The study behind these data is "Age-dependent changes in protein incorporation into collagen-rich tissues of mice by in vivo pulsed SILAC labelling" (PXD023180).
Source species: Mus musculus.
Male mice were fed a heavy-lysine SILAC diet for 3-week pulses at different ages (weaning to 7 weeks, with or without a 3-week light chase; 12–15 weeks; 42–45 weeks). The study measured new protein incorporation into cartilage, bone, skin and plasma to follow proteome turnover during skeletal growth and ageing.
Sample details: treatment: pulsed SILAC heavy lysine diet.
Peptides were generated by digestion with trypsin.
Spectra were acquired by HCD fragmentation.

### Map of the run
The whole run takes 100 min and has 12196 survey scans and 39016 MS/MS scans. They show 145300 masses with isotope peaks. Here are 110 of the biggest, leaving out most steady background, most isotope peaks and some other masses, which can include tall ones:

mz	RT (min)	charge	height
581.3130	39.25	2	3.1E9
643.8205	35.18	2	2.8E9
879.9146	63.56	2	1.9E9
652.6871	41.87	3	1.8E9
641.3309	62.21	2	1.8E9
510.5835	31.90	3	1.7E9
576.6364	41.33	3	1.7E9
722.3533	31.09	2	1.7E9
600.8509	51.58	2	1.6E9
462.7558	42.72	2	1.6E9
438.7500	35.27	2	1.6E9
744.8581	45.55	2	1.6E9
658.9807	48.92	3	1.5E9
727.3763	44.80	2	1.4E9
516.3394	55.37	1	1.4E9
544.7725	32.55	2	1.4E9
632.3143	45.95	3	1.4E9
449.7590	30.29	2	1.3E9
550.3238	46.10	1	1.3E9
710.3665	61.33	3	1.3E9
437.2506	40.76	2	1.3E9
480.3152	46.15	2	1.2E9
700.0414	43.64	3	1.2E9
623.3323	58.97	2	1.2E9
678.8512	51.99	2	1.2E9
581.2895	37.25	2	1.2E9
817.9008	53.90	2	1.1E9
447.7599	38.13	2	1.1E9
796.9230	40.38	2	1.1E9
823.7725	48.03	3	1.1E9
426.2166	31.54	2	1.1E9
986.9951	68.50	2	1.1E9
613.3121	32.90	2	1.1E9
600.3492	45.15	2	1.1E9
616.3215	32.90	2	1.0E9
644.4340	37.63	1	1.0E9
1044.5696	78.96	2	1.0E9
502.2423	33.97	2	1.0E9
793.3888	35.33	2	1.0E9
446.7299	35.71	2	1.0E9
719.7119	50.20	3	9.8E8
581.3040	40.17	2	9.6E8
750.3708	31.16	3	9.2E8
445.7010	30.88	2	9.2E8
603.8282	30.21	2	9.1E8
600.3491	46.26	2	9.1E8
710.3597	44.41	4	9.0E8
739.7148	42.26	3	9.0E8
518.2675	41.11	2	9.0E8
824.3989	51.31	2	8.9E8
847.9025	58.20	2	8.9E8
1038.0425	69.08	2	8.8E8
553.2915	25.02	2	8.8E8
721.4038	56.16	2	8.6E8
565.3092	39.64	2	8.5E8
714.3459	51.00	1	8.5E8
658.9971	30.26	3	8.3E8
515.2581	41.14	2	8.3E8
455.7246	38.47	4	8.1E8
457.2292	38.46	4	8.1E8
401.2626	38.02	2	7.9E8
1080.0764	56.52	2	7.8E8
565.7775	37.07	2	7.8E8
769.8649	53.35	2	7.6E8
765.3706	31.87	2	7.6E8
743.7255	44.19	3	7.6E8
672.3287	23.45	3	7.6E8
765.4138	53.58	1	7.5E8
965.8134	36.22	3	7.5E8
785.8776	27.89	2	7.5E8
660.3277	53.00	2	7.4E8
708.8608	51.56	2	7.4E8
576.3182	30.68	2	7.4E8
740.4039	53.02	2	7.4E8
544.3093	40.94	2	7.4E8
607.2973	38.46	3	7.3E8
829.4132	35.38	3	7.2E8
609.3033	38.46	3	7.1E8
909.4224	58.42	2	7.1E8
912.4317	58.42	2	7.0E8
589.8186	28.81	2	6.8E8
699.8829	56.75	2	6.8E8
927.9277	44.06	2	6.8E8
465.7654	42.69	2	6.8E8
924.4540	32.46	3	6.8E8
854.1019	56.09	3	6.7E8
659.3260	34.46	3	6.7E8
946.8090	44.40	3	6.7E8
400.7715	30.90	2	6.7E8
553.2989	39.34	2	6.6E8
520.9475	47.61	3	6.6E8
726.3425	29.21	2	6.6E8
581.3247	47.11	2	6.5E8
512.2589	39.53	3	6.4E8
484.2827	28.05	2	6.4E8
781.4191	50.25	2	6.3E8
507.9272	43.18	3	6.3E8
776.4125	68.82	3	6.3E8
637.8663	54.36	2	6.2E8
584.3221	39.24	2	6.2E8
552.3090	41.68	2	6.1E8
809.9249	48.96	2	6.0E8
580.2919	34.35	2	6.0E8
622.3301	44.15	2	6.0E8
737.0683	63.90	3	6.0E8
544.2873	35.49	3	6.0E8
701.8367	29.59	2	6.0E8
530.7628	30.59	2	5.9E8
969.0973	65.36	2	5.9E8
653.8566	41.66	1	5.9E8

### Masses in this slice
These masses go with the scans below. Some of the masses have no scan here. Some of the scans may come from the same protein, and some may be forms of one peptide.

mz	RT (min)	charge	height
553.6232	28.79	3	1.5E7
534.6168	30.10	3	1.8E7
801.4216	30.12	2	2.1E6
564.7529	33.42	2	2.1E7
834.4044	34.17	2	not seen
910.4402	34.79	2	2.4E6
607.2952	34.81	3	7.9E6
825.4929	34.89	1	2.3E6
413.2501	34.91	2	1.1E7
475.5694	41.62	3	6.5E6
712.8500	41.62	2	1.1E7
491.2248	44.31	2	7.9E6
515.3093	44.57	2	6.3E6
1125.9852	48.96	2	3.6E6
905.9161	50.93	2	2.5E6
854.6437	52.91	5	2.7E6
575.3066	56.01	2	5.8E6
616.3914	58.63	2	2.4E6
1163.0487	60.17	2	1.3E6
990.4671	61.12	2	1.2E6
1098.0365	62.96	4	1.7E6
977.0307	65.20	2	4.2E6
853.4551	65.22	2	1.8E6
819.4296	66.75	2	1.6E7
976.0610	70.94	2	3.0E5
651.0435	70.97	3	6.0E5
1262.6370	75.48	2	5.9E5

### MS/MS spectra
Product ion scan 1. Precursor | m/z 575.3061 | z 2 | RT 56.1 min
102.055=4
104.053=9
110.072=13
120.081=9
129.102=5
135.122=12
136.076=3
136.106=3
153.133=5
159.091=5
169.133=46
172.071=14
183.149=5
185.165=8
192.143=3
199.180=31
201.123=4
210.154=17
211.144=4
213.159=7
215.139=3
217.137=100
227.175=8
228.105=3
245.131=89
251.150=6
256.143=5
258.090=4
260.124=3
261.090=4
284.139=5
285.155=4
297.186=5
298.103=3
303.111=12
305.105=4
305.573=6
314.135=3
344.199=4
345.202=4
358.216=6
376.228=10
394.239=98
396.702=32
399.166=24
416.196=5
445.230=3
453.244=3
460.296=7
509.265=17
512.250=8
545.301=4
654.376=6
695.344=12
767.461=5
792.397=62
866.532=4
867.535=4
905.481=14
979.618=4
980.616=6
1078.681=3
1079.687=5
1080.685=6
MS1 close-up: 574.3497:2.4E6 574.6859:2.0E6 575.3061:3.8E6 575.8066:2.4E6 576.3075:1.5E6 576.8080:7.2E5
Match: IMLPWDPSGK(+6), 99%
Protein: Small ribosomal subunit protein uS3 (Rps3, P62908)
Labelled peaks:
m/z 104.05: immonium M
m/z 135.12: y1-H2O
m/z 136.11: y1-NH3
m/z 153.13: y1
m/z 159.09: immonium W
m/z 183.15: int. LP-CO
m/z 192.14: y2-H2O
m/z 210.15: y2
m/z 211.14: int. LP
m/z 217.14: a2
m/z 245.13: b2
m/z 256.14: int. PW-CO
m/z 284.14: int. PW
m/z 297.19: y3
m/z 358.22: b3
m/z 376.23: y4-H2O
m/z 394.24: y4
m/z 396.70: y7²⁺
m/z 399.17: int. PWD
m/z 453.24: y8²⁺
m/z 509.27: y5
m/z 512.25: int. LPWD
m/z 695.34: y6
m/z 792.40: y7
m/z 905.48: y8

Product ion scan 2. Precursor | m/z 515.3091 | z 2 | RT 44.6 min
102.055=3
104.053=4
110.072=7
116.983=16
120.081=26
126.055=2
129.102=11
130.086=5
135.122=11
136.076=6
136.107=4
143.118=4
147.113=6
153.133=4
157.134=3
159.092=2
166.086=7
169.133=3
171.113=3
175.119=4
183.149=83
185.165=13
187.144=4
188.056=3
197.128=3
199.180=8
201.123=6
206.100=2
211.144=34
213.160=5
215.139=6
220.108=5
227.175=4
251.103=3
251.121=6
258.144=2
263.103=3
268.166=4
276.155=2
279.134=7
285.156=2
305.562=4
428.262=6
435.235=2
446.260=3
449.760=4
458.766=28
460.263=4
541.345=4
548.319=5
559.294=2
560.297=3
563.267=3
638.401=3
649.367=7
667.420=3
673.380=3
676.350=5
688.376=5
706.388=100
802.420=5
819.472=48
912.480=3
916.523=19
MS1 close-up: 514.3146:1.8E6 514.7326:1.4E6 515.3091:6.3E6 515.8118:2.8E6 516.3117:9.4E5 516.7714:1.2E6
Match: IPIGTLRPY, 99%
Protein: Lactotransferrin (Ltf, P08071)
Labelled peaks:
m/z 136.08: immonium Y
m/z 143.12: int. IG-CO
m/z 171.11: int. IG
m/z 183.15: a2
m/z 187.14: int. TL-CO
m/z 197.13: int. TL-H2O
m/z 211.14: b2
m/z 215.14: int. TL
m/z 268.17: int. PIG
m/z 279.13: y2
m/z 428.26: int. GTLR
m/z 435.24: y3
m/z 449.76: y8-H2O²⁺
m/z 458.77: y8²⁺
m/z 548.32: y4
m/z 638.40: int. PIGTLR
m/z 649.37: y5
m/z 688.38: y6-H2O
m/z 706.39: y6
m/z 819.47: y7
m/z 916.52: y8

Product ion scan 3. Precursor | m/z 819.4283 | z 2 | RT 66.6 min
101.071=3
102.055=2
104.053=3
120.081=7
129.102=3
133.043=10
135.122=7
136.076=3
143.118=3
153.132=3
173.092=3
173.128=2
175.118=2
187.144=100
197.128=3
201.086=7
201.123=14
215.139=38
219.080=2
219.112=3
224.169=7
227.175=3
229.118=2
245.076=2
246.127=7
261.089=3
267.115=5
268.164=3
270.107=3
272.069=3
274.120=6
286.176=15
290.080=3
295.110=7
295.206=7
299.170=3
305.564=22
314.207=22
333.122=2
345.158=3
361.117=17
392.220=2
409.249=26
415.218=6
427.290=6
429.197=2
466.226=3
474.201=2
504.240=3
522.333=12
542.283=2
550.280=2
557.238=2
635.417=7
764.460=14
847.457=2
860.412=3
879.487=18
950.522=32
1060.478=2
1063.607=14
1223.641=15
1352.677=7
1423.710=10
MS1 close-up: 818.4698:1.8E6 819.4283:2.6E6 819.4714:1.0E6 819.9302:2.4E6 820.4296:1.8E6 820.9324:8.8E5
Match: TIAEC(cam)LADELINAAK(+6), 99%
Protein: Small ribosomal subunit protein uS7 (Rps5, P97461)
Labelled peaks:
m/z 102.06: immonium E
m/z 133.04: immonium C(cam)
m/z 135.12: y1-H2O
m/z 153.13: y1
m/z 173.09: int. AE-CO
m/z 187.14: a2
m/z 197.13: b2-H2O
m/z 201.09: int. AE
m/z 215.14: b2
m/z 224.17: y2
m/z 227.18: int. LI
m/z 245.08: int. DE
m/z 246.13: int. C(cam)L-CO
m/z 268.16: b3-H2O
m/z 272.07: int. EC(cam)-H2O
m/z 274.12: int. C(cam)L
m/z 286.18: b3
m/z 290.08: int. EC(cam)
m/z 295.21: y3
m/z 299.17: int. INA
m/z 345.16: int. C(cam)LA
m/z 361.12: int. AEC(cam)
m/z 392.22: y4-NH3
m/z 409.25: y4
m/z 415.22: b4
m/z 429.20: int. LADE
m/z 474.20: int. IAEC(cam)
m/z 522.33: y5
m/z 557.24: b5-H2O
m/z 635.42: y6
m/z 764.46: y7
m/z 879.49: y8
m/z 950.52: y9
m/z 1063.61: y10
m/z 1223.64: y11
m/z 1352.68: y12
m/z 1423.71: y13

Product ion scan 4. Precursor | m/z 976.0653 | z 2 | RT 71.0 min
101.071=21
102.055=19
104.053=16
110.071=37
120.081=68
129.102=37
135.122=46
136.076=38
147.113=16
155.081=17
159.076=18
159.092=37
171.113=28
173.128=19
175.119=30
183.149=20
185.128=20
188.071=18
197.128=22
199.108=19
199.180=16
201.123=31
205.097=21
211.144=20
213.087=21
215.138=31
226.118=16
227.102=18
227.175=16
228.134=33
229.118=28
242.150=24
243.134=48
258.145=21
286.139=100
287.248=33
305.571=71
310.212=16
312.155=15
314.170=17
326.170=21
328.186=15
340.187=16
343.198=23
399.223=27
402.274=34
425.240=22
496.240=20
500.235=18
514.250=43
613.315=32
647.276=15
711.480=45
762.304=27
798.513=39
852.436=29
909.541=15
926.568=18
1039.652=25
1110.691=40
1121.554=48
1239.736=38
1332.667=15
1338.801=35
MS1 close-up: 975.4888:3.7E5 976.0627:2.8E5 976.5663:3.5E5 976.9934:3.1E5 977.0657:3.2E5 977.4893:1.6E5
Match: DGLLDVVEALQSPLVDK(+6)K(+6), 99%
Protein: Acyl-coenzyme A thioesterase 2, mitochondrial (Acot2, Q9QYR9)
Labelled peaks:
m/z 101.07: immonium Q
m/z 102.06: immonium E
m/z 135.12: y1-H2O
m/z 258.15: a3
m/z 286.14: b3
m/z 287.25: y2
m/z 310.21: int. PLV
m/z 314.17: int. DVV
m/z 328.19: int. LDV
m/z 399.22: b4
m/z 402.27: y3
m/z 425.24: int. PLVD
m/z 496.24: b5-H2O
m/z 514.25: b5
m/z 613.32: b6
m/z 711.48: y6
m/z 798.51: y7
m/z 909.54: y8-NH3
m/z 926.57: y8
m/z 1039.65: y9
m/z 1110.69: y10
m/z 1239.74: y11
m/z 1338.80: y12

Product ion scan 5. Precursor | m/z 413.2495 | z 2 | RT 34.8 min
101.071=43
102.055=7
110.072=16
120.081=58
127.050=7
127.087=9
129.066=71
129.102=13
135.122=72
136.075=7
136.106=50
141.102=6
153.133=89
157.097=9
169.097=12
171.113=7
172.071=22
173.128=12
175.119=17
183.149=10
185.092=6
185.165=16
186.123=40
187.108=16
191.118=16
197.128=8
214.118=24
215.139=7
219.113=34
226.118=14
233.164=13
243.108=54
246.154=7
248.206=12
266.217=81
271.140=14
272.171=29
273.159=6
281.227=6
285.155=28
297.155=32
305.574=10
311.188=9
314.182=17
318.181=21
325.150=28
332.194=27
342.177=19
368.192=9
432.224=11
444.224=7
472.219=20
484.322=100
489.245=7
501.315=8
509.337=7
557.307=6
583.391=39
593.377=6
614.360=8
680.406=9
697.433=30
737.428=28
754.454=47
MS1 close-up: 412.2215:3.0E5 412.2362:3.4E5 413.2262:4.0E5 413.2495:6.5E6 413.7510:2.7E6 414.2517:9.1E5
Match: AGNVAFLK(+6), 99%
Protein: Lactotransferrin (Ltf, P08071)
Labelled peaks:
m/z 101.07: a2
m/z 120.08: immonium F
m/z 129.07: b2
m/z 135.12: y1-H2O
m/z 136.11: y1-NH3
m/z 153.13: y1
m/z 171.11: int. VA
m/z 172.07: int. GN
m/z 186.12: int. NV-CO
m/z 191.12: int. AF-CO
m/z 214.12: int. NV
m/z 219.11: int. AF
m/z 243.11: b3
m/z 248.21: y2-H2O
m/z 266.22: y2
m/z 271.14: int. GNV
m/z 285.16: int. NVA
m/z 314.18: a4
m/z 318.18: int. VAF
m/z 325.15: b4-NH3
m/z 332.19: int. AFL
m/z 342.18: b4
m/z 432.22: int. NVAF
m/z 484.32: y4
m/z 583.39: y5
m/z 680.41: y6-NH3
m/z 697.43: y6
m/z 737.43: y7-NH3
m/z 754.45: y7

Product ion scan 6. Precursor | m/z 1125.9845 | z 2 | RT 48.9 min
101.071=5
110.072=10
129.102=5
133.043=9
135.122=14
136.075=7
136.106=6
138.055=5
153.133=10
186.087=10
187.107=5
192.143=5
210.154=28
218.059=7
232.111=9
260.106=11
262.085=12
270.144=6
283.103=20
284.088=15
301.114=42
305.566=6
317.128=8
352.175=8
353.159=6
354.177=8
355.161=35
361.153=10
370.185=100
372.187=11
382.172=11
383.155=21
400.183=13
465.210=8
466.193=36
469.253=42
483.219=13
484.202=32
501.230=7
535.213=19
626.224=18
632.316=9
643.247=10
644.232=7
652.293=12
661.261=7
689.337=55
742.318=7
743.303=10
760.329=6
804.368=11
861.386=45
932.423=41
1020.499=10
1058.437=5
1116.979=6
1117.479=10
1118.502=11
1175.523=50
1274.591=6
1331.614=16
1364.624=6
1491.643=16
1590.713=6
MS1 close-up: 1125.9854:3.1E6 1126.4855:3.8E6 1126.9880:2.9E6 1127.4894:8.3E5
Match: QGDVTC(cam)VC(cam)GVGWAGDGYVC(cam)GK(+6), 99%
Protein: Thrombospondin-4 (Thbs4, Q9Z1T2)
Labelled peaks:
m/z 101.07: a1
m/z 133.04: immonium C(cam)
m/z 135.12: y1-H2O
m/z 136.08: immonium Y
m/z 136.11: y1-NH3
m/z 153.13: y1
m/z 186.09: b2
m/z 192.14: y2-H2O
m/z 210.15: y2
m/z 218.06: int. C(cam)G
m/z 232.11: int. C(cam)V-CO
m/z 260.11: int. C(cam)V
m/z 262.09: int. TC(cam)
m/z 283.10: b3-H2O
m/z 284.09: b3-NH3
m/z 301.11: b3
m/z 317.13: int. VC(cam)G
m/z 352.18: y3-H2O
m/z 353.16: y3-NH3
m/z 361.15: int. VTC(cam)
m/z 370.19: y3
m/z 372.19: a4
m/z 382.17: b4-H2O
m/z 383.16: b4-NH3
m/z 400.18: b4
m/z 469.25: y4
m/z 483.22: b5-H2O
m/z 484.20: b5-NH3
m/z 501.23: b5
m/z 632.32: y5
m/z 643.25: b6-H2O
m/z 644.23: b6-NH3
m/z 661.26: b6
m/z 689.34: y6
m/z 742.32: b7-H2O
m/z 743.30: b7-NH3
m/z 760.33: b7
m/z 804.37: y7
m/z 861.39: y8
m/z 932.42: y9
m/z 1058.44: b10-H2O
m/z 1116.98: p-H2O²⁺
m/z 1117.48: p-NH3²⁺
m/z 1118.50: y10
m/z 1175.52: y11
m/z 1274.59: y12
m/z 1331.61: y13
m/z 1491.64: y14
m/z 1590.71: y15

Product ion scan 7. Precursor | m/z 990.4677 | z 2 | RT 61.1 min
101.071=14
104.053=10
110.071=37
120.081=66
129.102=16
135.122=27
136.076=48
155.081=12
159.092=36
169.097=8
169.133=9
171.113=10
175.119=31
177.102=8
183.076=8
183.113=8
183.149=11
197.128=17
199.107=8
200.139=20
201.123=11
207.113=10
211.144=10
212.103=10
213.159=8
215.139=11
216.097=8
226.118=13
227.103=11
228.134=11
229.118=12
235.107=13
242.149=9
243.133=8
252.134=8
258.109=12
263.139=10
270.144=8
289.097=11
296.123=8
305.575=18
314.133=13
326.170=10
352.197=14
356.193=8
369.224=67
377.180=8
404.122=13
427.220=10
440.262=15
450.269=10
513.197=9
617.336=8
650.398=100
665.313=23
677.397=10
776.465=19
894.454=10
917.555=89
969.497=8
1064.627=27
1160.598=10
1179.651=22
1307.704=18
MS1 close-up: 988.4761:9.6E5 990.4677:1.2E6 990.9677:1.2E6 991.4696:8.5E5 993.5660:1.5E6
Match: FSYDC(cam)GADFPGIPLAPPR, 99%
Protein: Laminin subunit beta-2 (Lamb2, Q61292)
Labelled peaks:
m/z 120.08: immonium F
m/z 136.08: immonium Y
m/z 155.08: int. PG
m/z 169.10: int. AP
m/z 171.11: int. GI
m/z 175.12: y1
m/z 183.15: int. IP-CO
m/z 207.11: a2
m/z 211.14: int. IP
m/z 235.11: b2
m/z 289.10: int. C(cam)GA
m/z 352.20: y3-NH3
m/z 369.22: y3
m/z 404.12: int. DC(cam)GA
m/z 440.26: y4
m/z 513.20: b4
m/z 617.34: y12-NH3²⁺
m/z 650.40: y6
m/z 917.56: y9
m/z 1064.63: y10
m/z 1179.65: y11
m/z 1307.70: y13

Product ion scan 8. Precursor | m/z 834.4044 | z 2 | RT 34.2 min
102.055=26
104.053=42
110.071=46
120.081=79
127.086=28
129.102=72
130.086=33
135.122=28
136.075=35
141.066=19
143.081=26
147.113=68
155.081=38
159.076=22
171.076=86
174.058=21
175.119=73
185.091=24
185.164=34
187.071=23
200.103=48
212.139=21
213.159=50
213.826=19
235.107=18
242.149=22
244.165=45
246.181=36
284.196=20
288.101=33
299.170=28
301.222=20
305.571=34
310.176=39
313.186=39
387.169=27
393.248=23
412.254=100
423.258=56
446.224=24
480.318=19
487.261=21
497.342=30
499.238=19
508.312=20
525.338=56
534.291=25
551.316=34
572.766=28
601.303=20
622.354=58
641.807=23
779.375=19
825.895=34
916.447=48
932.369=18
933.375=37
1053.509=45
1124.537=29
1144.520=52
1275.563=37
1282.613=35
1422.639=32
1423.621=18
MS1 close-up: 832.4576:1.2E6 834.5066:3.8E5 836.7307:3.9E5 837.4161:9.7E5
Match: unassigned

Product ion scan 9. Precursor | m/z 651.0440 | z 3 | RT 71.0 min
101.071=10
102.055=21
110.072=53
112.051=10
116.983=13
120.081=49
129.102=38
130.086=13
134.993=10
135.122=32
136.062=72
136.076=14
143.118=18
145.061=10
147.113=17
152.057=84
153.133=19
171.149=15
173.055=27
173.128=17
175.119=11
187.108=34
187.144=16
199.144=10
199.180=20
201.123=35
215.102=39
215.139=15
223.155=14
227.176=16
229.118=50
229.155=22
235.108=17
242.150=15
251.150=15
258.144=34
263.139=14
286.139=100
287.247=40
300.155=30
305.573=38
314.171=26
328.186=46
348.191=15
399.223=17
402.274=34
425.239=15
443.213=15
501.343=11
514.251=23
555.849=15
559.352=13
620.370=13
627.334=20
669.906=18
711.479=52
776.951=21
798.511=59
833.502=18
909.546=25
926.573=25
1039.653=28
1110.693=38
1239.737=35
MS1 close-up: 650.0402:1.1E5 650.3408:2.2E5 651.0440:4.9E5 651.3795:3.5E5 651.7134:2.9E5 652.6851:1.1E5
Same neutral mass as scan 4, in a different charge state and at about the same time. Shared peaks include that scan's y2, y3, y6, y7, y8, y9, y10 and y11.
Match: DGLLDVVEALQSPLVDK(+6)K(+6), 99%
Protein: Acyl-coenzyme A thioesterase 2, mitochondrial (Acot2, Q9QYR9)
Labelled peaks:
m/z 101.07: immonium Q
m/z 102.06: immonium E
m/z 135.12: y1-H2O
m/z 145.06: a2
m/z 153.13: y1
m/z 173.06: b2
m/z 258.14: a3
m/z 286.14: b3
m/z 287.25: y2
m/z 300.16: int. VEA
m/z 314.17: int. DVV
m/z 328.19: int. LDV
m/z 399.22: b4
m/z 402.27: y3
m/z 425.24: int. PLVD
m/z 443.21: int. DVVE
m/z 501.34: y4
m/z 514.25: b5
m/z 555.85: y10²⁺
m/z 559.35: int. PLVDK(+6)
m/z 620.37: y11²⁺
m/z 669.91: y12²⁺
m/z 711.48: y6
m/z 776.95: y14²⁺
m/z 798.51: y7
m/z 833.50: y15²⁺
m/z 909.55: y8-NH3
m/z 926.57: y8
m/z 1039.65: y9
m/z 1110.69: y10
m/z 1239.74: y11

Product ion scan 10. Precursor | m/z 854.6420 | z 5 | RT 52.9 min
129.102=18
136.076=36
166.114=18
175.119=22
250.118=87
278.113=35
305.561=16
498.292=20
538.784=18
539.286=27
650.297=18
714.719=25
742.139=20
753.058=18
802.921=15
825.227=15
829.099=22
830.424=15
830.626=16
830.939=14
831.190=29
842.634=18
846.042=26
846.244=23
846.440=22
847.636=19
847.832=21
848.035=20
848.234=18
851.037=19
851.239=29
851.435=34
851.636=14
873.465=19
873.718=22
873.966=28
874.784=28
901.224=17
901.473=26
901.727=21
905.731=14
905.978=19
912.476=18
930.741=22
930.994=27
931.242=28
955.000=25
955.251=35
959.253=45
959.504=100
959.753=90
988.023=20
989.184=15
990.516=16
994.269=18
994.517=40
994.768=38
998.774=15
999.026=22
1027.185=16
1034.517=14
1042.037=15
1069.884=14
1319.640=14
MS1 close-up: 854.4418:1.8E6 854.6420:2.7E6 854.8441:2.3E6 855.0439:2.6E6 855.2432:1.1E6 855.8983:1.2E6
Match: unknown

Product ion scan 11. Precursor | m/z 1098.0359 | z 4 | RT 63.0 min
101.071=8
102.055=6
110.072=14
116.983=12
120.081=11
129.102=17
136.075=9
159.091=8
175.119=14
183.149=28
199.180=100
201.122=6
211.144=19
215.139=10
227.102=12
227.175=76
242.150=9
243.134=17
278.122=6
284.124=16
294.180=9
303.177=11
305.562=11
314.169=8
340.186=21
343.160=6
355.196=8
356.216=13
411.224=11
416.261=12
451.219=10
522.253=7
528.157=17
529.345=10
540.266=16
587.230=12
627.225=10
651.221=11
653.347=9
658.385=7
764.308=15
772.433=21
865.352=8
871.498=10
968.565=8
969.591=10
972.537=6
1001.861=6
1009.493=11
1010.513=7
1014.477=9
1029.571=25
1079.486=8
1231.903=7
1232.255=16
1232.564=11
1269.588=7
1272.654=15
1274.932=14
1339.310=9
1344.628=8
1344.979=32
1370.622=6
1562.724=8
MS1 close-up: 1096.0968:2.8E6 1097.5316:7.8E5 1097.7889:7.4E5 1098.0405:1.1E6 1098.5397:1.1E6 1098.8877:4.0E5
Match: LLEPLEAEIQQGVN(deam)LKEEDFNKDMSEDNEGTVNELLQR as its M+1 isotope, 50%; or LLEPLEAEIQQGVNLKEEDFNKDMSEDNEGTVNELLQR as its M+2 isotope, 25%; or LLEPLEAEIQQGVNLKEEDFN(deam)KDMSEDNEGTVNELLQR as its M+1 isotope, 5%
Protein: Dystrophin (Dmd, P11531)
Labelled peaks (best match):
m/z 101.07: immonium Q
m/z 102.06: immonium E
m/z 120.08: immonium F
m/z 175.12: y1
m/z 183.15: int. PL-CO
m/z 199.18: a2
m/z 201.12: int. TV
m/z 211.14: int. PL
m/z 215.14: int. LE-CO
m/z 227.10: int. EP
m/z 227.18: b2
m/z 242.15: int. IQ
m/z 243.13: int. LE
m/z 303.18: y2
m/z 314.17: int. LEA
m/z 340.19: int. LEP
m/z 343.16: int. VNE
m/z 356.22: b3
m/z 411.22: int. PLEA
m/z 416.26: y3
m/z 529.35: y4
m/z 540.27: int. PLEAE
m/z 653.35: int. PLEAEI
m/z 658.39: y5
m/z 772.43: y6
m/z 871.50: y7
m/z 972.54: y8
m/z 1029.57: y9
m/z 1231.90: y32³⁺
m/z 1272.65: y11
m/z 1274.93: y33³⁺
m/z 1344.98: y35³⁺
m/z 1370.62: y23²⁺
m/z 1562.72: y27²⁺

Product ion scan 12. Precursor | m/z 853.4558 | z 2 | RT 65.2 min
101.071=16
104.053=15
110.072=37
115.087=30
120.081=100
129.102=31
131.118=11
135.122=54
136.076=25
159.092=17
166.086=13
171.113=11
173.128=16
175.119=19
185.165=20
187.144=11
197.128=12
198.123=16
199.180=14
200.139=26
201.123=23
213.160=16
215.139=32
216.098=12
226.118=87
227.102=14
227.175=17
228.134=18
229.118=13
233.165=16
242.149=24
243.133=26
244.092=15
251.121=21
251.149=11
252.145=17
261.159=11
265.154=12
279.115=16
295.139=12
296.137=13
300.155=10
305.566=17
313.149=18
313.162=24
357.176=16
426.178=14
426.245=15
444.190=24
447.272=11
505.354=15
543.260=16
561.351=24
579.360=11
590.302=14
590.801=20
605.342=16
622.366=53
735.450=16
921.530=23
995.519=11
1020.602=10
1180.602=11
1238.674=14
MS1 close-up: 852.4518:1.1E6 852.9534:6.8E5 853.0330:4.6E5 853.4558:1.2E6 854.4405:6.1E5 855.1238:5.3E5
Match: LEPQSMVWLPVLHR(cit), 75%
Protein: Dystrophin (Dmd, P11531), if the peptide is right
Labelled peaks:
m/z 101.07: immonium Q
m/z 104.05: immonium M
m/z 110.07: immonium H
m/z 159.09: immonium W
m/z 215.14: a2
m/z 243.13: b2
m/z 295.14: int. PQS-H2O
m/z 296.14: y2-NH3
m/z 313.15: int. PQS
m/z 313.16: y2
m/z 426.25: y3
m/z 444.19: int. PQSM
m/z 447.27: int. PVLH
m/z 543.26: int. PQSMV
m/z 605.34: y5-NH3
m/z 622.37: y5
m/z 735.45: y6
m/z 921.53: y7
m/z 1020.60: y8
m/z 1238.67: y10

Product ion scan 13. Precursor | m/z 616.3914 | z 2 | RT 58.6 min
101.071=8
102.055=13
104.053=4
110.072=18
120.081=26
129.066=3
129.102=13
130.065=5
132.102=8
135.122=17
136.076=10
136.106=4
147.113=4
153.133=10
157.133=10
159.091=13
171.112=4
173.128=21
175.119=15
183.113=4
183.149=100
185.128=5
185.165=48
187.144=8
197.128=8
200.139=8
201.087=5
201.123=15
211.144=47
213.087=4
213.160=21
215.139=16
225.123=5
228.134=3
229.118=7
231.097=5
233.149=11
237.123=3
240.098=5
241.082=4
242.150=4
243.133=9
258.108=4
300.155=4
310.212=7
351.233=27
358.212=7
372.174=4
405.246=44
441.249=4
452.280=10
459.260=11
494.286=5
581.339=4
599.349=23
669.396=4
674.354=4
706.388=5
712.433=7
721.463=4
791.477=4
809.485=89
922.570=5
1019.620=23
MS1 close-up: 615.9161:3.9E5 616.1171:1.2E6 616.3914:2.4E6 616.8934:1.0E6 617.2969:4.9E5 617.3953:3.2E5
Match: VLPLPIFTPTK(+6), 99%
Protein: Telethonin (Tcap, O70548)
Labelled peaks:
m/z 120.08: immonium F
m/z 135.12: y1-H2O
m/z 136.11: y1-NH3
m/z 153.13: y1
m/z 183.15: int. LP-CO
m/z 185.17: a2
m/z 211.14: int. LP
m/z 213.16: b2
m/z 300.16: int. TPT
m/z 310.21: b3
m/z 351.23: y3
m/z 358.21: int. PIF
m/z 405.25: y7²⁺
m/z 452.28: y4
m/z 459.26: int. PIFT
m/z 581.34: y5-H2O
m/z 599.35: y5
m/z 669.40: int. PLPIFT
m/z 712.43: y6
m/z 791.48: y7-H2O
m/z 809.49: y7
m/z 922.57: y8
m/z 1019.62: y9

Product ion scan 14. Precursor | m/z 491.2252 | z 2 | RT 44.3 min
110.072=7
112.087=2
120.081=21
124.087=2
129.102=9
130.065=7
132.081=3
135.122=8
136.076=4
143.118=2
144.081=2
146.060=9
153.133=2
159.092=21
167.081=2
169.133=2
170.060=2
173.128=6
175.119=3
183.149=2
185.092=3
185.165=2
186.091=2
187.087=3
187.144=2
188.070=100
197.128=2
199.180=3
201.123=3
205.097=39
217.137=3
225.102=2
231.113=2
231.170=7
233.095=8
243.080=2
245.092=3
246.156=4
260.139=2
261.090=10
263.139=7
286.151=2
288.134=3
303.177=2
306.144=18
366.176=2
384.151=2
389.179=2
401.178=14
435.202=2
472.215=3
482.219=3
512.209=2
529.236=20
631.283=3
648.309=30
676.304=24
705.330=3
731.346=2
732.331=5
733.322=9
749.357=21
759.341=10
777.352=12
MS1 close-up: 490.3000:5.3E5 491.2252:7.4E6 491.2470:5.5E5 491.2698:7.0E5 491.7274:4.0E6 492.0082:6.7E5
Match: REDAGFTW, 99%
Protein: Lactotransferrin (Ltf, P08071)
Labelled peaks:
m/z 112.09: immonium R-NH3
m/z 120.08: immonium F
m/z 159.09: immonium W
m/z 187.09: y1-H2O
m/z 205.10: y1
m/z 286.15: b2
m/z 288.13: y2-H2O
m/z 306.14: y2
m/z 384.15: b3-NH3
m/z 389.18: b7²⁺
m/z 401.18: b3
m/z 435.20: y3-H2O
m/z 472.22: b4
m/z 482.22: p-H2O²⁺
m/z 512.21: b5-NH3
m/z 529.24: b5
m/z 648.31: a6
m/z 676.30: b6
m/z 749.36: a7
m/z 759.34: b7-H2O
m/z 777.35: b7

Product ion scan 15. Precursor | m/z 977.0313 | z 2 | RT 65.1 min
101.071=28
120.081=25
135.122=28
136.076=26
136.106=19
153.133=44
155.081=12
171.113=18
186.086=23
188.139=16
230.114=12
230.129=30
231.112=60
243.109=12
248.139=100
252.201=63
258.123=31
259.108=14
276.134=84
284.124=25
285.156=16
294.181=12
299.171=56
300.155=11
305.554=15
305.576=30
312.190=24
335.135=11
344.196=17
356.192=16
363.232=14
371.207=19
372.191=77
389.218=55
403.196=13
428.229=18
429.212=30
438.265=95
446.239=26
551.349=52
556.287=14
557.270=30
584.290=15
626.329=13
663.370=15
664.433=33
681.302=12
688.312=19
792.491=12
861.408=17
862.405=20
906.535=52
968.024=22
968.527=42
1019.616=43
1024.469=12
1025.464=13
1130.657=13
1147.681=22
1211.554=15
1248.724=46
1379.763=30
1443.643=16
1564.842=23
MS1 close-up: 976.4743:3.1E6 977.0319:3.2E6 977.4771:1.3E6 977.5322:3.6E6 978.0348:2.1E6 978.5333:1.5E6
Match: QFLGQMTQLNQLLGEVK(+6), 99%
Protein: Thrombospondin-4 (Thbs4, Q9Z1T2)
Labelled peaks:
m/z 101.07: a1
m/z 120.08: immonium F
m/z 135.12: y1-H2O
m/z 136.11: y1-NH3
m/z 153.13: y1
m/z 171.11: int. LG
m/z 186.09: int. GQ
m/z 230.11: int. TQ
m/z 243.11: int. NQ
m/z 248.14: a2
m/z 252.20: y2
m/z 258.12: b2-H2O
m/z 259.11: b2-NH3
m/z 276.13: b2
m/z 299.17: int. LGQ
m/z 300.16: int. LGE
m/z 356.19: int. QLN
m/z 363.23: y3-H2O
m/z 371.21: b3-H2O
m/z 372.19: b3-NH3
m/z 389.22: b3
m/z 428.23: b4-H2O
m/z 429.21: b4-NH3
m/z 438.27: y4
m/z 446.24: b4
m/z 551.35: y5
m/z 556.29: b5-H2O
m/z 557.27: b5-NH3
m/z 664.43: y6
m/z 688.31: b6-NH3
m/z 792.49: y7
m/z 906.54: y8
m/z 968.02: p-H2O²⁺
m/z 968.53: p-H2O²⁺ M+1
m/z 1019.62: y9
m/z 1130.66: y10-NH3
m/z 1147.68: y10
m/z 1248.72: y11
m/z 1379.76: y12
m/z 1564.84: y14

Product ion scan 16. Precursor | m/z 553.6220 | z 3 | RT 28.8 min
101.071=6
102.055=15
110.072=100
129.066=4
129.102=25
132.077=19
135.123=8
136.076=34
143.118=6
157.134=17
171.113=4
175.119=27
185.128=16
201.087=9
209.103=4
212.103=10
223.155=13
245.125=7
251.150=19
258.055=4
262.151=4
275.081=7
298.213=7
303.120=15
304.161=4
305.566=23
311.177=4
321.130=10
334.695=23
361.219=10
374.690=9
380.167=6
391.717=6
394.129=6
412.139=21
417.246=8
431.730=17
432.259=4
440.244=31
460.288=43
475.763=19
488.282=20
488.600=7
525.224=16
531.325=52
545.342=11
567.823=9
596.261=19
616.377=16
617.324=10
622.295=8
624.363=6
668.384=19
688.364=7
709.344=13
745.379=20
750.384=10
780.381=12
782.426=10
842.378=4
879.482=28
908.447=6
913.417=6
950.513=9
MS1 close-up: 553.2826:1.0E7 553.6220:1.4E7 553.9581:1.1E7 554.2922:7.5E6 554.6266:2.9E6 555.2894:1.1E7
Match: NC(cam)HLAIAPNHAVVSR, 99%
Protein: Lactotransferrin (Ltf, P08071)
Labelled peaks:
m/z 110.07: immonium H
m/z 143.12: int. AV-CO
m/z 157.13: int. LA-CO
m/z 171.11: int. AV
m/z 175.12: y1
m/z 185.13: int. LA
m/z 209.10: int. HA
m/z 212.10: int. PN
m/z 223.16: int. HL-CO
m/z 245.13: y2-NH3
m/z 251.15: int. HL
m/z 258.06: b2-NH3
m/z 262.15: y2
m/z 275.08: b2
m/z 298.21: int. LAI
m/z 334.70: y6²⁺
m/z 361.22: y3
m/z 391.72: y7²⁺
m/z 394.13: b3-H2O
m/z 412.14: b3
m/z 431.73: y8-NH3²⁺
m/z 440.24: y8²⁺
m/z 460.29: y4
m/z 475.76: y9²⁺
m/z 525.22: b4
m/z 531.33: y5
m/z 567.82: y11²⁺
m/z 596.26: b5
m/z 624.36: y12²⁺
m/z 668.38: y6
m/z 709.34: b6
m/z 780.38: b7
m/z 782.43: y7
m/z 879.48: y8
m/z 950.51: y9

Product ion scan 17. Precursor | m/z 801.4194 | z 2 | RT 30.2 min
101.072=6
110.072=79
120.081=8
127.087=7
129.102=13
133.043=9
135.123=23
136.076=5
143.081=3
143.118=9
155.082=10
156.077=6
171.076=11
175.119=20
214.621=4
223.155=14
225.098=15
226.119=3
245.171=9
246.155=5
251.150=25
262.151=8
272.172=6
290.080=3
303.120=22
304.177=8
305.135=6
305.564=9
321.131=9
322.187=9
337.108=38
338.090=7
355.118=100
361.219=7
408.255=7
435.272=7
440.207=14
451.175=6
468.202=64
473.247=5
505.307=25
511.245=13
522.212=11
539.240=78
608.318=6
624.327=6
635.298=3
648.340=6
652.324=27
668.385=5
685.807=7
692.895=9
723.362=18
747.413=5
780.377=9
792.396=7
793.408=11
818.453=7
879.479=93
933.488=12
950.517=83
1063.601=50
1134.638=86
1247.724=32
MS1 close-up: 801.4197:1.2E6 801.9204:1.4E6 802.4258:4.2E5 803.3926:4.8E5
Compared with scan 16, this peptide measures about 57.02 Da lighter. Shared peaks include that scan's y1, y2, y3, y6, y8 and y9. Moved by the same mass: that scan's b3 to 355.12, b4 to 468.20, b5 to 539.24, b6 to 652.32, b7 to 723.36.
Match: NCHLAIAPNHAVVSR, 99%
Protein: Lactotransferrin (Ltf, P08071)
Labelled peaks:
m/z 110.07: immonium H
m/z 175.12: y1
m/z 223.16: int. HL-CO
m/z 251.15: int. HL
m/z 262.15: y2
m/z 322.19: int. HLA
m/z 337.11: b3-H2O
m/z 338.09: b3-NH3
m/z 355.12: b3
m/z 361.22: y3
m/z 435.27: int. HLAI
m/z 440.21: a4
m/z 451.18: b4-NH3
m/z 468.20: b4
m/z 511.25: a5
m/z 522.21: b5-NH3
m/z 539.24: b5
m/z 624.33: a6
m/z 635.30: b6-NH3
m/z 652.32: b6
m/z 668.39: y6
m/z 692.90: y13²⁺
m/z 723.36: b7
m/z 879.48: y8
m/z 933.49: y9-NH3
m/z 950.52: y9
m/z 1063.60: y10
m/z 1134.64: y11
m/z 1247.72: y12

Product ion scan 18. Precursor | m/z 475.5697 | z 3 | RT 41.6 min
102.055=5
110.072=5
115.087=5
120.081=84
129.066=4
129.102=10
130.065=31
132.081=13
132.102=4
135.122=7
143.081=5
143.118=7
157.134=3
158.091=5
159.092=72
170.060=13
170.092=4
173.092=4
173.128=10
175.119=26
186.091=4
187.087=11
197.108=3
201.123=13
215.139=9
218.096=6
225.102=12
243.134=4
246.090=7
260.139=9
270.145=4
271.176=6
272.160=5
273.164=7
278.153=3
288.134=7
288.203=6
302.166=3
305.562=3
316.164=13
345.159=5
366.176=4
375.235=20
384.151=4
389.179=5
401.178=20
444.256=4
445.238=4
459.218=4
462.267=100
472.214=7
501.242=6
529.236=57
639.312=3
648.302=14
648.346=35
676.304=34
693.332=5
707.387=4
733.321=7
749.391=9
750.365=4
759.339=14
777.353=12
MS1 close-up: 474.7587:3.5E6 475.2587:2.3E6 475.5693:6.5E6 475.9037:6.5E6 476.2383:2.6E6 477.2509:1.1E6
Relative to scan 14, this peptide measures about 443.25 Da heavier. The peaks in common include scan 14's b3, b4, b5, b6, b7 and b7²⁺. Shifted by that mass: scan 14's y1 to 648.35 (y5 here), y2 to 749.39 (y6 here).
Match: REDAGFTWSSLR, 99%
Protein: Lactotransferrin (Ltf, P08071)
Labelled peaks:
m/z 102.06: immonium E
m/z 120.08: immonium F
m/z 129.07: int. AG
m/z 158.09: y1-NH3
m/z 159.09: immonium W
m/z 173.13: int. SL-CO
m/z 175.12: y1
m/z 201.12: int. SL
m/z 260.14: int. TW-CO
m/z 271.18: y2-NH3
m/z 288.13: int. TW
m/z 288.20: y2
m/z 316.16: y5-NH3²⁺
m/z 375.24: y3
m/z 384.15: b3-NH3
m/z 389.18: b7²⁺
m/z 401.18: b3
m/z 444.26: y4-H2O
m/z 445.24: y4-NH3
m/z 462.27: y4
m/z 472.21: b4
m/z 501.24: a5
m/z 529.24: b5
m/z 648.35: y5
m/z 676.30: b6
m/z 749.39: y6
m/z 759.34: b7-H2O
m/z 777.35: b7

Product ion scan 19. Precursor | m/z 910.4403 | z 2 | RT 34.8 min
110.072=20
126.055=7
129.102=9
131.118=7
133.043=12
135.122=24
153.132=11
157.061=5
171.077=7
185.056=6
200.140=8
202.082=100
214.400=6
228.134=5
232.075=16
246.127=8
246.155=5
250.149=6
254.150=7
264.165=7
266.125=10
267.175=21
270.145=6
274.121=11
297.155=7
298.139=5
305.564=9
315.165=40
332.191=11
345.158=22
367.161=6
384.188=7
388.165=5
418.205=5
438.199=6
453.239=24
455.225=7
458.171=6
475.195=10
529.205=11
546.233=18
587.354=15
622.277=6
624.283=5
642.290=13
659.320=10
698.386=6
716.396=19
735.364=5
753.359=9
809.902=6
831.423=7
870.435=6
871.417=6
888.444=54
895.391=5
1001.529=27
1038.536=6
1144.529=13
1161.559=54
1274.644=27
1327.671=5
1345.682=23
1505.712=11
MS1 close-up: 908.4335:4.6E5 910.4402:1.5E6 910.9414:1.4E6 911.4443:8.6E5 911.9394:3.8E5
Match: SNLC(cam)ALC(cam)IGDEK(+6)GENK(+6), 99%
Protein: Lactotransferrin (Ltf, P08071)
Labelled peaks:
m/z 133.04: immonium C(cam)
m/z 135.12: y1-H2O
m/z 153.13: y1
m/z 185.06: b2-NH3
m/z 200.14: int. NL-CO
m/z 202.08: b2
m/z 228.13: int. NL
m/z 232.08: int. C(cam)A
m/z 246.13: int. LC(cam)-CO
m/z 246.16: int. EK(+6)-H2O
m/z 250.15: y2-NH3
m/z 264.17: int. EK(+6)
m/z 267.18: y2
m/z 274.12: int. LC(cam)
m/z 297.16: b3-H2O
m/z 298.14: b3-NH3
m/z 315.17: b3
m/z 345.16: int. LC(cam)A
m/z 388.17: int. NLC(cam)
m/z 453.24: y4
m/z 458.17: b4-NH3
m/z 475.20: b4
m/z 529.21: b5-NH3
m/z 546.23: b5
m/z 587.35: y5
m/z 642.29: b6-NH3
m/z 659.32: b6
m/z 698.39: y6-H2O
m/z 716.40: y6
m/z 753.36: y13²⁺
m/z 809.90: y14²⁺
m/z 831.42: y7
m/z 870.44: y8-H2O
m/z 871.42: y8-NH3
m/z 888.44: y8
m/z 1001.53: y9
m/z 1144.53: y10-NH3
m/z 1161.56: y10
m/z 1274.64: y11
m/z 1327.67: y12-H2O
m/z 1345.68: y12
m/z 1505.71: y13

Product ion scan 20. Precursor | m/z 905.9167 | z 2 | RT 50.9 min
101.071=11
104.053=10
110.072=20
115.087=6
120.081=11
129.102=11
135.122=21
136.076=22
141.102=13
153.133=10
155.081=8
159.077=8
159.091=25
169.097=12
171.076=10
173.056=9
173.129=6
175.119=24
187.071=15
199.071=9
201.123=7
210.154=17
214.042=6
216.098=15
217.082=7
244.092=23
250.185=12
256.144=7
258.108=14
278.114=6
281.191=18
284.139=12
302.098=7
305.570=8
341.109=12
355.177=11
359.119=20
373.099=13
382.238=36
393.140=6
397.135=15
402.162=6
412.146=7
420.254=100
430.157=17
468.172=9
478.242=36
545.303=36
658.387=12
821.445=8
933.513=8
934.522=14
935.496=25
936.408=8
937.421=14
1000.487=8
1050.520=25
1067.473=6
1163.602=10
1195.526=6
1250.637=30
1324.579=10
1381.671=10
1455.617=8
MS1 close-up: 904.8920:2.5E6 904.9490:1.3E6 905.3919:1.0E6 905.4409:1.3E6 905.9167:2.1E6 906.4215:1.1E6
Match: GDADAMSLDGGYIYTAGK(+6), 99%
Protein: Lactotransferrin (Ltf, P08071)
Labelled peaks:
m/z 104.05: immonium M
m/z 135.12: y1-H2O
m/z 136.08: immonium Y
m/z 153.13: y1
m/z 173.06: b2
m/z 210.15: y2
m/z 216.10: a3
m/z 244.09: b3
m/z 258.11: int. ADA
m/z 278.11: int. GGY
m/z 281.19: y3
m/z 302.10: int. DAD
m/z 341.11: b4-H2O
m/z 359.12: b4
m/z 382.24: y4
m/z 393.14: int. DGGY
m/z 402.16: a5
m/z 412.15: b5-H2O
m/z 430.16: b5
m/z 545.30: y5
m/z 658.39: y6
m/z 821.45: y7
m/z 935.50: y9
m/z 1050.52: y10
m/z 1163.60: y11
m/z 1250.64: y12
m/z 1381.67: y13

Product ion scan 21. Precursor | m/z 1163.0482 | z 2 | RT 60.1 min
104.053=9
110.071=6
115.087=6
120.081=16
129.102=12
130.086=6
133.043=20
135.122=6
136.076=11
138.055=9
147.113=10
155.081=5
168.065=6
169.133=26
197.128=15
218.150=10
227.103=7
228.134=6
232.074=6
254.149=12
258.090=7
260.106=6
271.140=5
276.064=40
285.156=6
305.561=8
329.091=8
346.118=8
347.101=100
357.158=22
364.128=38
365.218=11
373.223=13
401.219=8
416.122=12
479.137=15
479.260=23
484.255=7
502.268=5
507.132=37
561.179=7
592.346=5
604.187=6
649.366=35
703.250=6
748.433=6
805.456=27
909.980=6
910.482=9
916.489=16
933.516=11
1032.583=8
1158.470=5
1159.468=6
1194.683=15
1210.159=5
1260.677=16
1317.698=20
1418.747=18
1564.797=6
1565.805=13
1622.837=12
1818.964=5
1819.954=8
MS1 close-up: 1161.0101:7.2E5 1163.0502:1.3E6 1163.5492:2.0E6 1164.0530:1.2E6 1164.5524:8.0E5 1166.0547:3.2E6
Match: C(cam)DAC(cam)PVGFTGPMVQGVGINFAK, 99%
Protein: Thrombospondin-4 (Thbs4, Q9Z1T2)
Labelled peaks:
m/z 104.05: immonium M
m/z 120.08: immonium F
m/z 129.10: y1-H2O
m/z 130.09: y1-NH3
m/z 133.04: a1
m/z 147.11: y1
m/z 155.08: int. GP
m/z 169.13: int. PV-CO
m/z 197.13: int. PV
m/z 218.15: y2
m/z 228.13: int. VQ
m/z 232.07: int. AC(cam)
m/z 254.15: int. PVG
m/z 258.09: int. C(cam)P
m/z 276.06: b2
m/z 285.16: int. VQG
m/z 329.09: b3-H2O
m/z 347.10: b3
m/z 357.16: int. C(cam)PV
m/z 365.22: y3
m/z 401.22: int. PVGF
m/z 479.14: a4
m/z 479.26: y4
m/z 502.27: int. PVGFT
m/z 507.13: b4
m/z 592.35: y5
m/z 604.19: b5
m/z 649.37: y6
m/z 703.25: b6
m/z 748.43: y7
m/z 805.46: y8
m/z 909.98: y18²⁺
m/z 910.48: y18²⁺ M+1
m/z 916.49: y9-NH3
m/z 933.52: y9
m/z 1032.58: y10
m/z 1260.68: y12
m/z 1317.70: y13
m/z 1418.75: y14
m/z 1565.81: y15
m/z 1622.84: y16
m/z 1818.96: y18
m/z 1819.95: y18 M+1

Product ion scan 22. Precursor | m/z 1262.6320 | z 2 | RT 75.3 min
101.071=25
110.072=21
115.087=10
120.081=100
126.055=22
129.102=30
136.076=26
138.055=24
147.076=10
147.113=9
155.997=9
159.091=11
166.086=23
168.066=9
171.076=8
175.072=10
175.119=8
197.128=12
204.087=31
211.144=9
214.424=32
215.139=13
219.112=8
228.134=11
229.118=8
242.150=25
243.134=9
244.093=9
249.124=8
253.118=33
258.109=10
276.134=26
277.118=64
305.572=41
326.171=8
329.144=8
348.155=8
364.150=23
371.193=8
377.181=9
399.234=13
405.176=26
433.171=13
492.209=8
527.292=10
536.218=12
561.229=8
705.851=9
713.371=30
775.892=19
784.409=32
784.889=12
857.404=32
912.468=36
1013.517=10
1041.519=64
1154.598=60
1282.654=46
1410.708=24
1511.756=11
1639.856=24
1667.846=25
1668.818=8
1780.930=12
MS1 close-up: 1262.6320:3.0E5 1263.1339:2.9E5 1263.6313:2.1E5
Match: RLEQWAQELQQTGVLGAFESSF, 99%
Protein: Laminin subunit beta-2 (Lamb2, Q61292)
Labelled peaks:
m/z 101.07: immonium Q
m/z 120.08: immonium F
m/z 147.08: int. SS-CO
m/z 159.09: immonium W
m/z 166.09: y1
m/z 175.07: int. SS
m/z 215.14: int. LE-CO
m/z 219.11: int. AF
m/z 242.15: int. LQ
m/z 243.13: int. LE
m/z 249.12: int. FE-CO
m/z 253.12: y2
m/z 258.11: int. EQ
m/z 276.13: int. GAF
m/z 277.12: int. FE
m/z 329.14: int. AQE
m/z 348.16: int. AFE
m/z 364.15: int. FES
m/z 371.19: int. LEQ
m/z 399.23: b3
m/z 405.18: int. GAFE
m/z 527.29: b4
m/z 713.37: b5
m/z 775.89: b13-H2O²⁺
m/z 784.41: b6
m/z 784.89: b13²⁺
m/z 857.40: y8
m/z 912.47: b7
m/z 1154.60: b9
m/z 1282.65: b10
m/z 1410.71: b11
m/z 1511.76: b12
m/z 1639.86: a14
m/z 1667.85: b14
m/z 1780.93: b15

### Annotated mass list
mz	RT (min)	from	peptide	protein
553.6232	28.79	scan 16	NC(cam)HLAIAPNHAVVSR	Ltf
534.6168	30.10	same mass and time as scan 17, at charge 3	NCHLAIAPNHAVVSR	Ltf
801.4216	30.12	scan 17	NCHLAIAPNHAVVSR	Ltf
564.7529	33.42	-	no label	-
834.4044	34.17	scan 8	no label	-
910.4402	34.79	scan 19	SNLC(cam)ALC(cam)IGDEK(+6)GENK(+6)	Ltf
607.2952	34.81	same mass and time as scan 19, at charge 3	SNLC(cam)ALC(cam)IGDEK(+6)GENK(+6)	Ltf
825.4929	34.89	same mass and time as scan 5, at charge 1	AGNVAFLK(+6)	Ltf
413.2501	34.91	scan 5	AGNVAFLK(+6)	Ltf
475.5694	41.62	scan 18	REDAGFTWSSLR	Ltf
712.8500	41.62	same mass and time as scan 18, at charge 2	REDAGFTWSSLR	Ltf
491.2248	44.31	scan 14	REDAGFTW	Ltf
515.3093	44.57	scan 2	IPIGTLRPY	Ltf
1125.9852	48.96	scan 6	QGDVTC(cam)VC(cam)GVGWAGDGYVC(cam)GK(+6)	Thbs4
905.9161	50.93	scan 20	GDADAMSLDGGYIYTAGK(+6)	Ltf
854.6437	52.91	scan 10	no label	-
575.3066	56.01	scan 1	IMLPWDPSGK(+6)	Rps3
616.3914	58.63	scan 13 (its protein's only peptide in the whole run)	VLPLPIFTPTK(+6)	Tcap (rests on one peptide)
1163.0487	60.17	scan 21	C(cam)DAC(cam)PVGFTGPMVQGVGINFAK	Thbs4
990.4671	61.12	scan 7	FSYDC(cam)GADFPGIPLAPPR	Lamb2
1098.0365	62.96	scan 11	LLEPLEAEIQQGVN(deam)LKEEDFNKDMSEDNEGTVNELLQR as its M+1 isotope (uncertain)	Dmd
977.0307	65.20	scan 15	QFLGQMTQLNQLLGEVK(+6)	Thbs4
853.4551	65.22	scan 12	LEPQSMVWLPVLHR(cit) (uncertain)	Dmd, if the peptide is right
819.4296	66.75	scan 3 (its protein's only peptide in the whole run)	TIAEC(cam)LADELINAAK(+6)	Rps5 (rests on one peptide)
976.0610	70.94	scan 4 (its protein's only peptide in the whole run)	DGLLDVVEALQSPLVDK(+6)K(+6)	Acot2 (rests on one peptide)
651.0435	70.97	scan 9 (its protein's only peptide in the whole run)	DGLLDVVEALQSPLVDK(+6)K(+6)	Acot2 (rests on one peptide)
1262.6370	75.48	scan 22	RLEQWAQELQQTGVLGAFESSF	Lamb2

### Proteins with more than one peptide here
- Scans 2, 5, 14, 16, 17, 18, 19 and 20: 7 peptides of Lactotransferrin (Ltf, P08071). These scans cover residues 145-153, 405-422, 459-470, 517-532, 555-562 and 604-618 of its 707 residues.
- Scans 6, 15 and 21: 3 peptides of Thrombospondin-4 (Thbs4, Q9Z1T2). These scans cover residues 224-240, 352-373 and 445-465 of its 963 residues.
- Scans 7 and 22: 2 peptides of Laminin subunit beta-2 (Lamb2, Q61292). These scans cover residues 181-198 and 1211-1232 of its 1799 residues.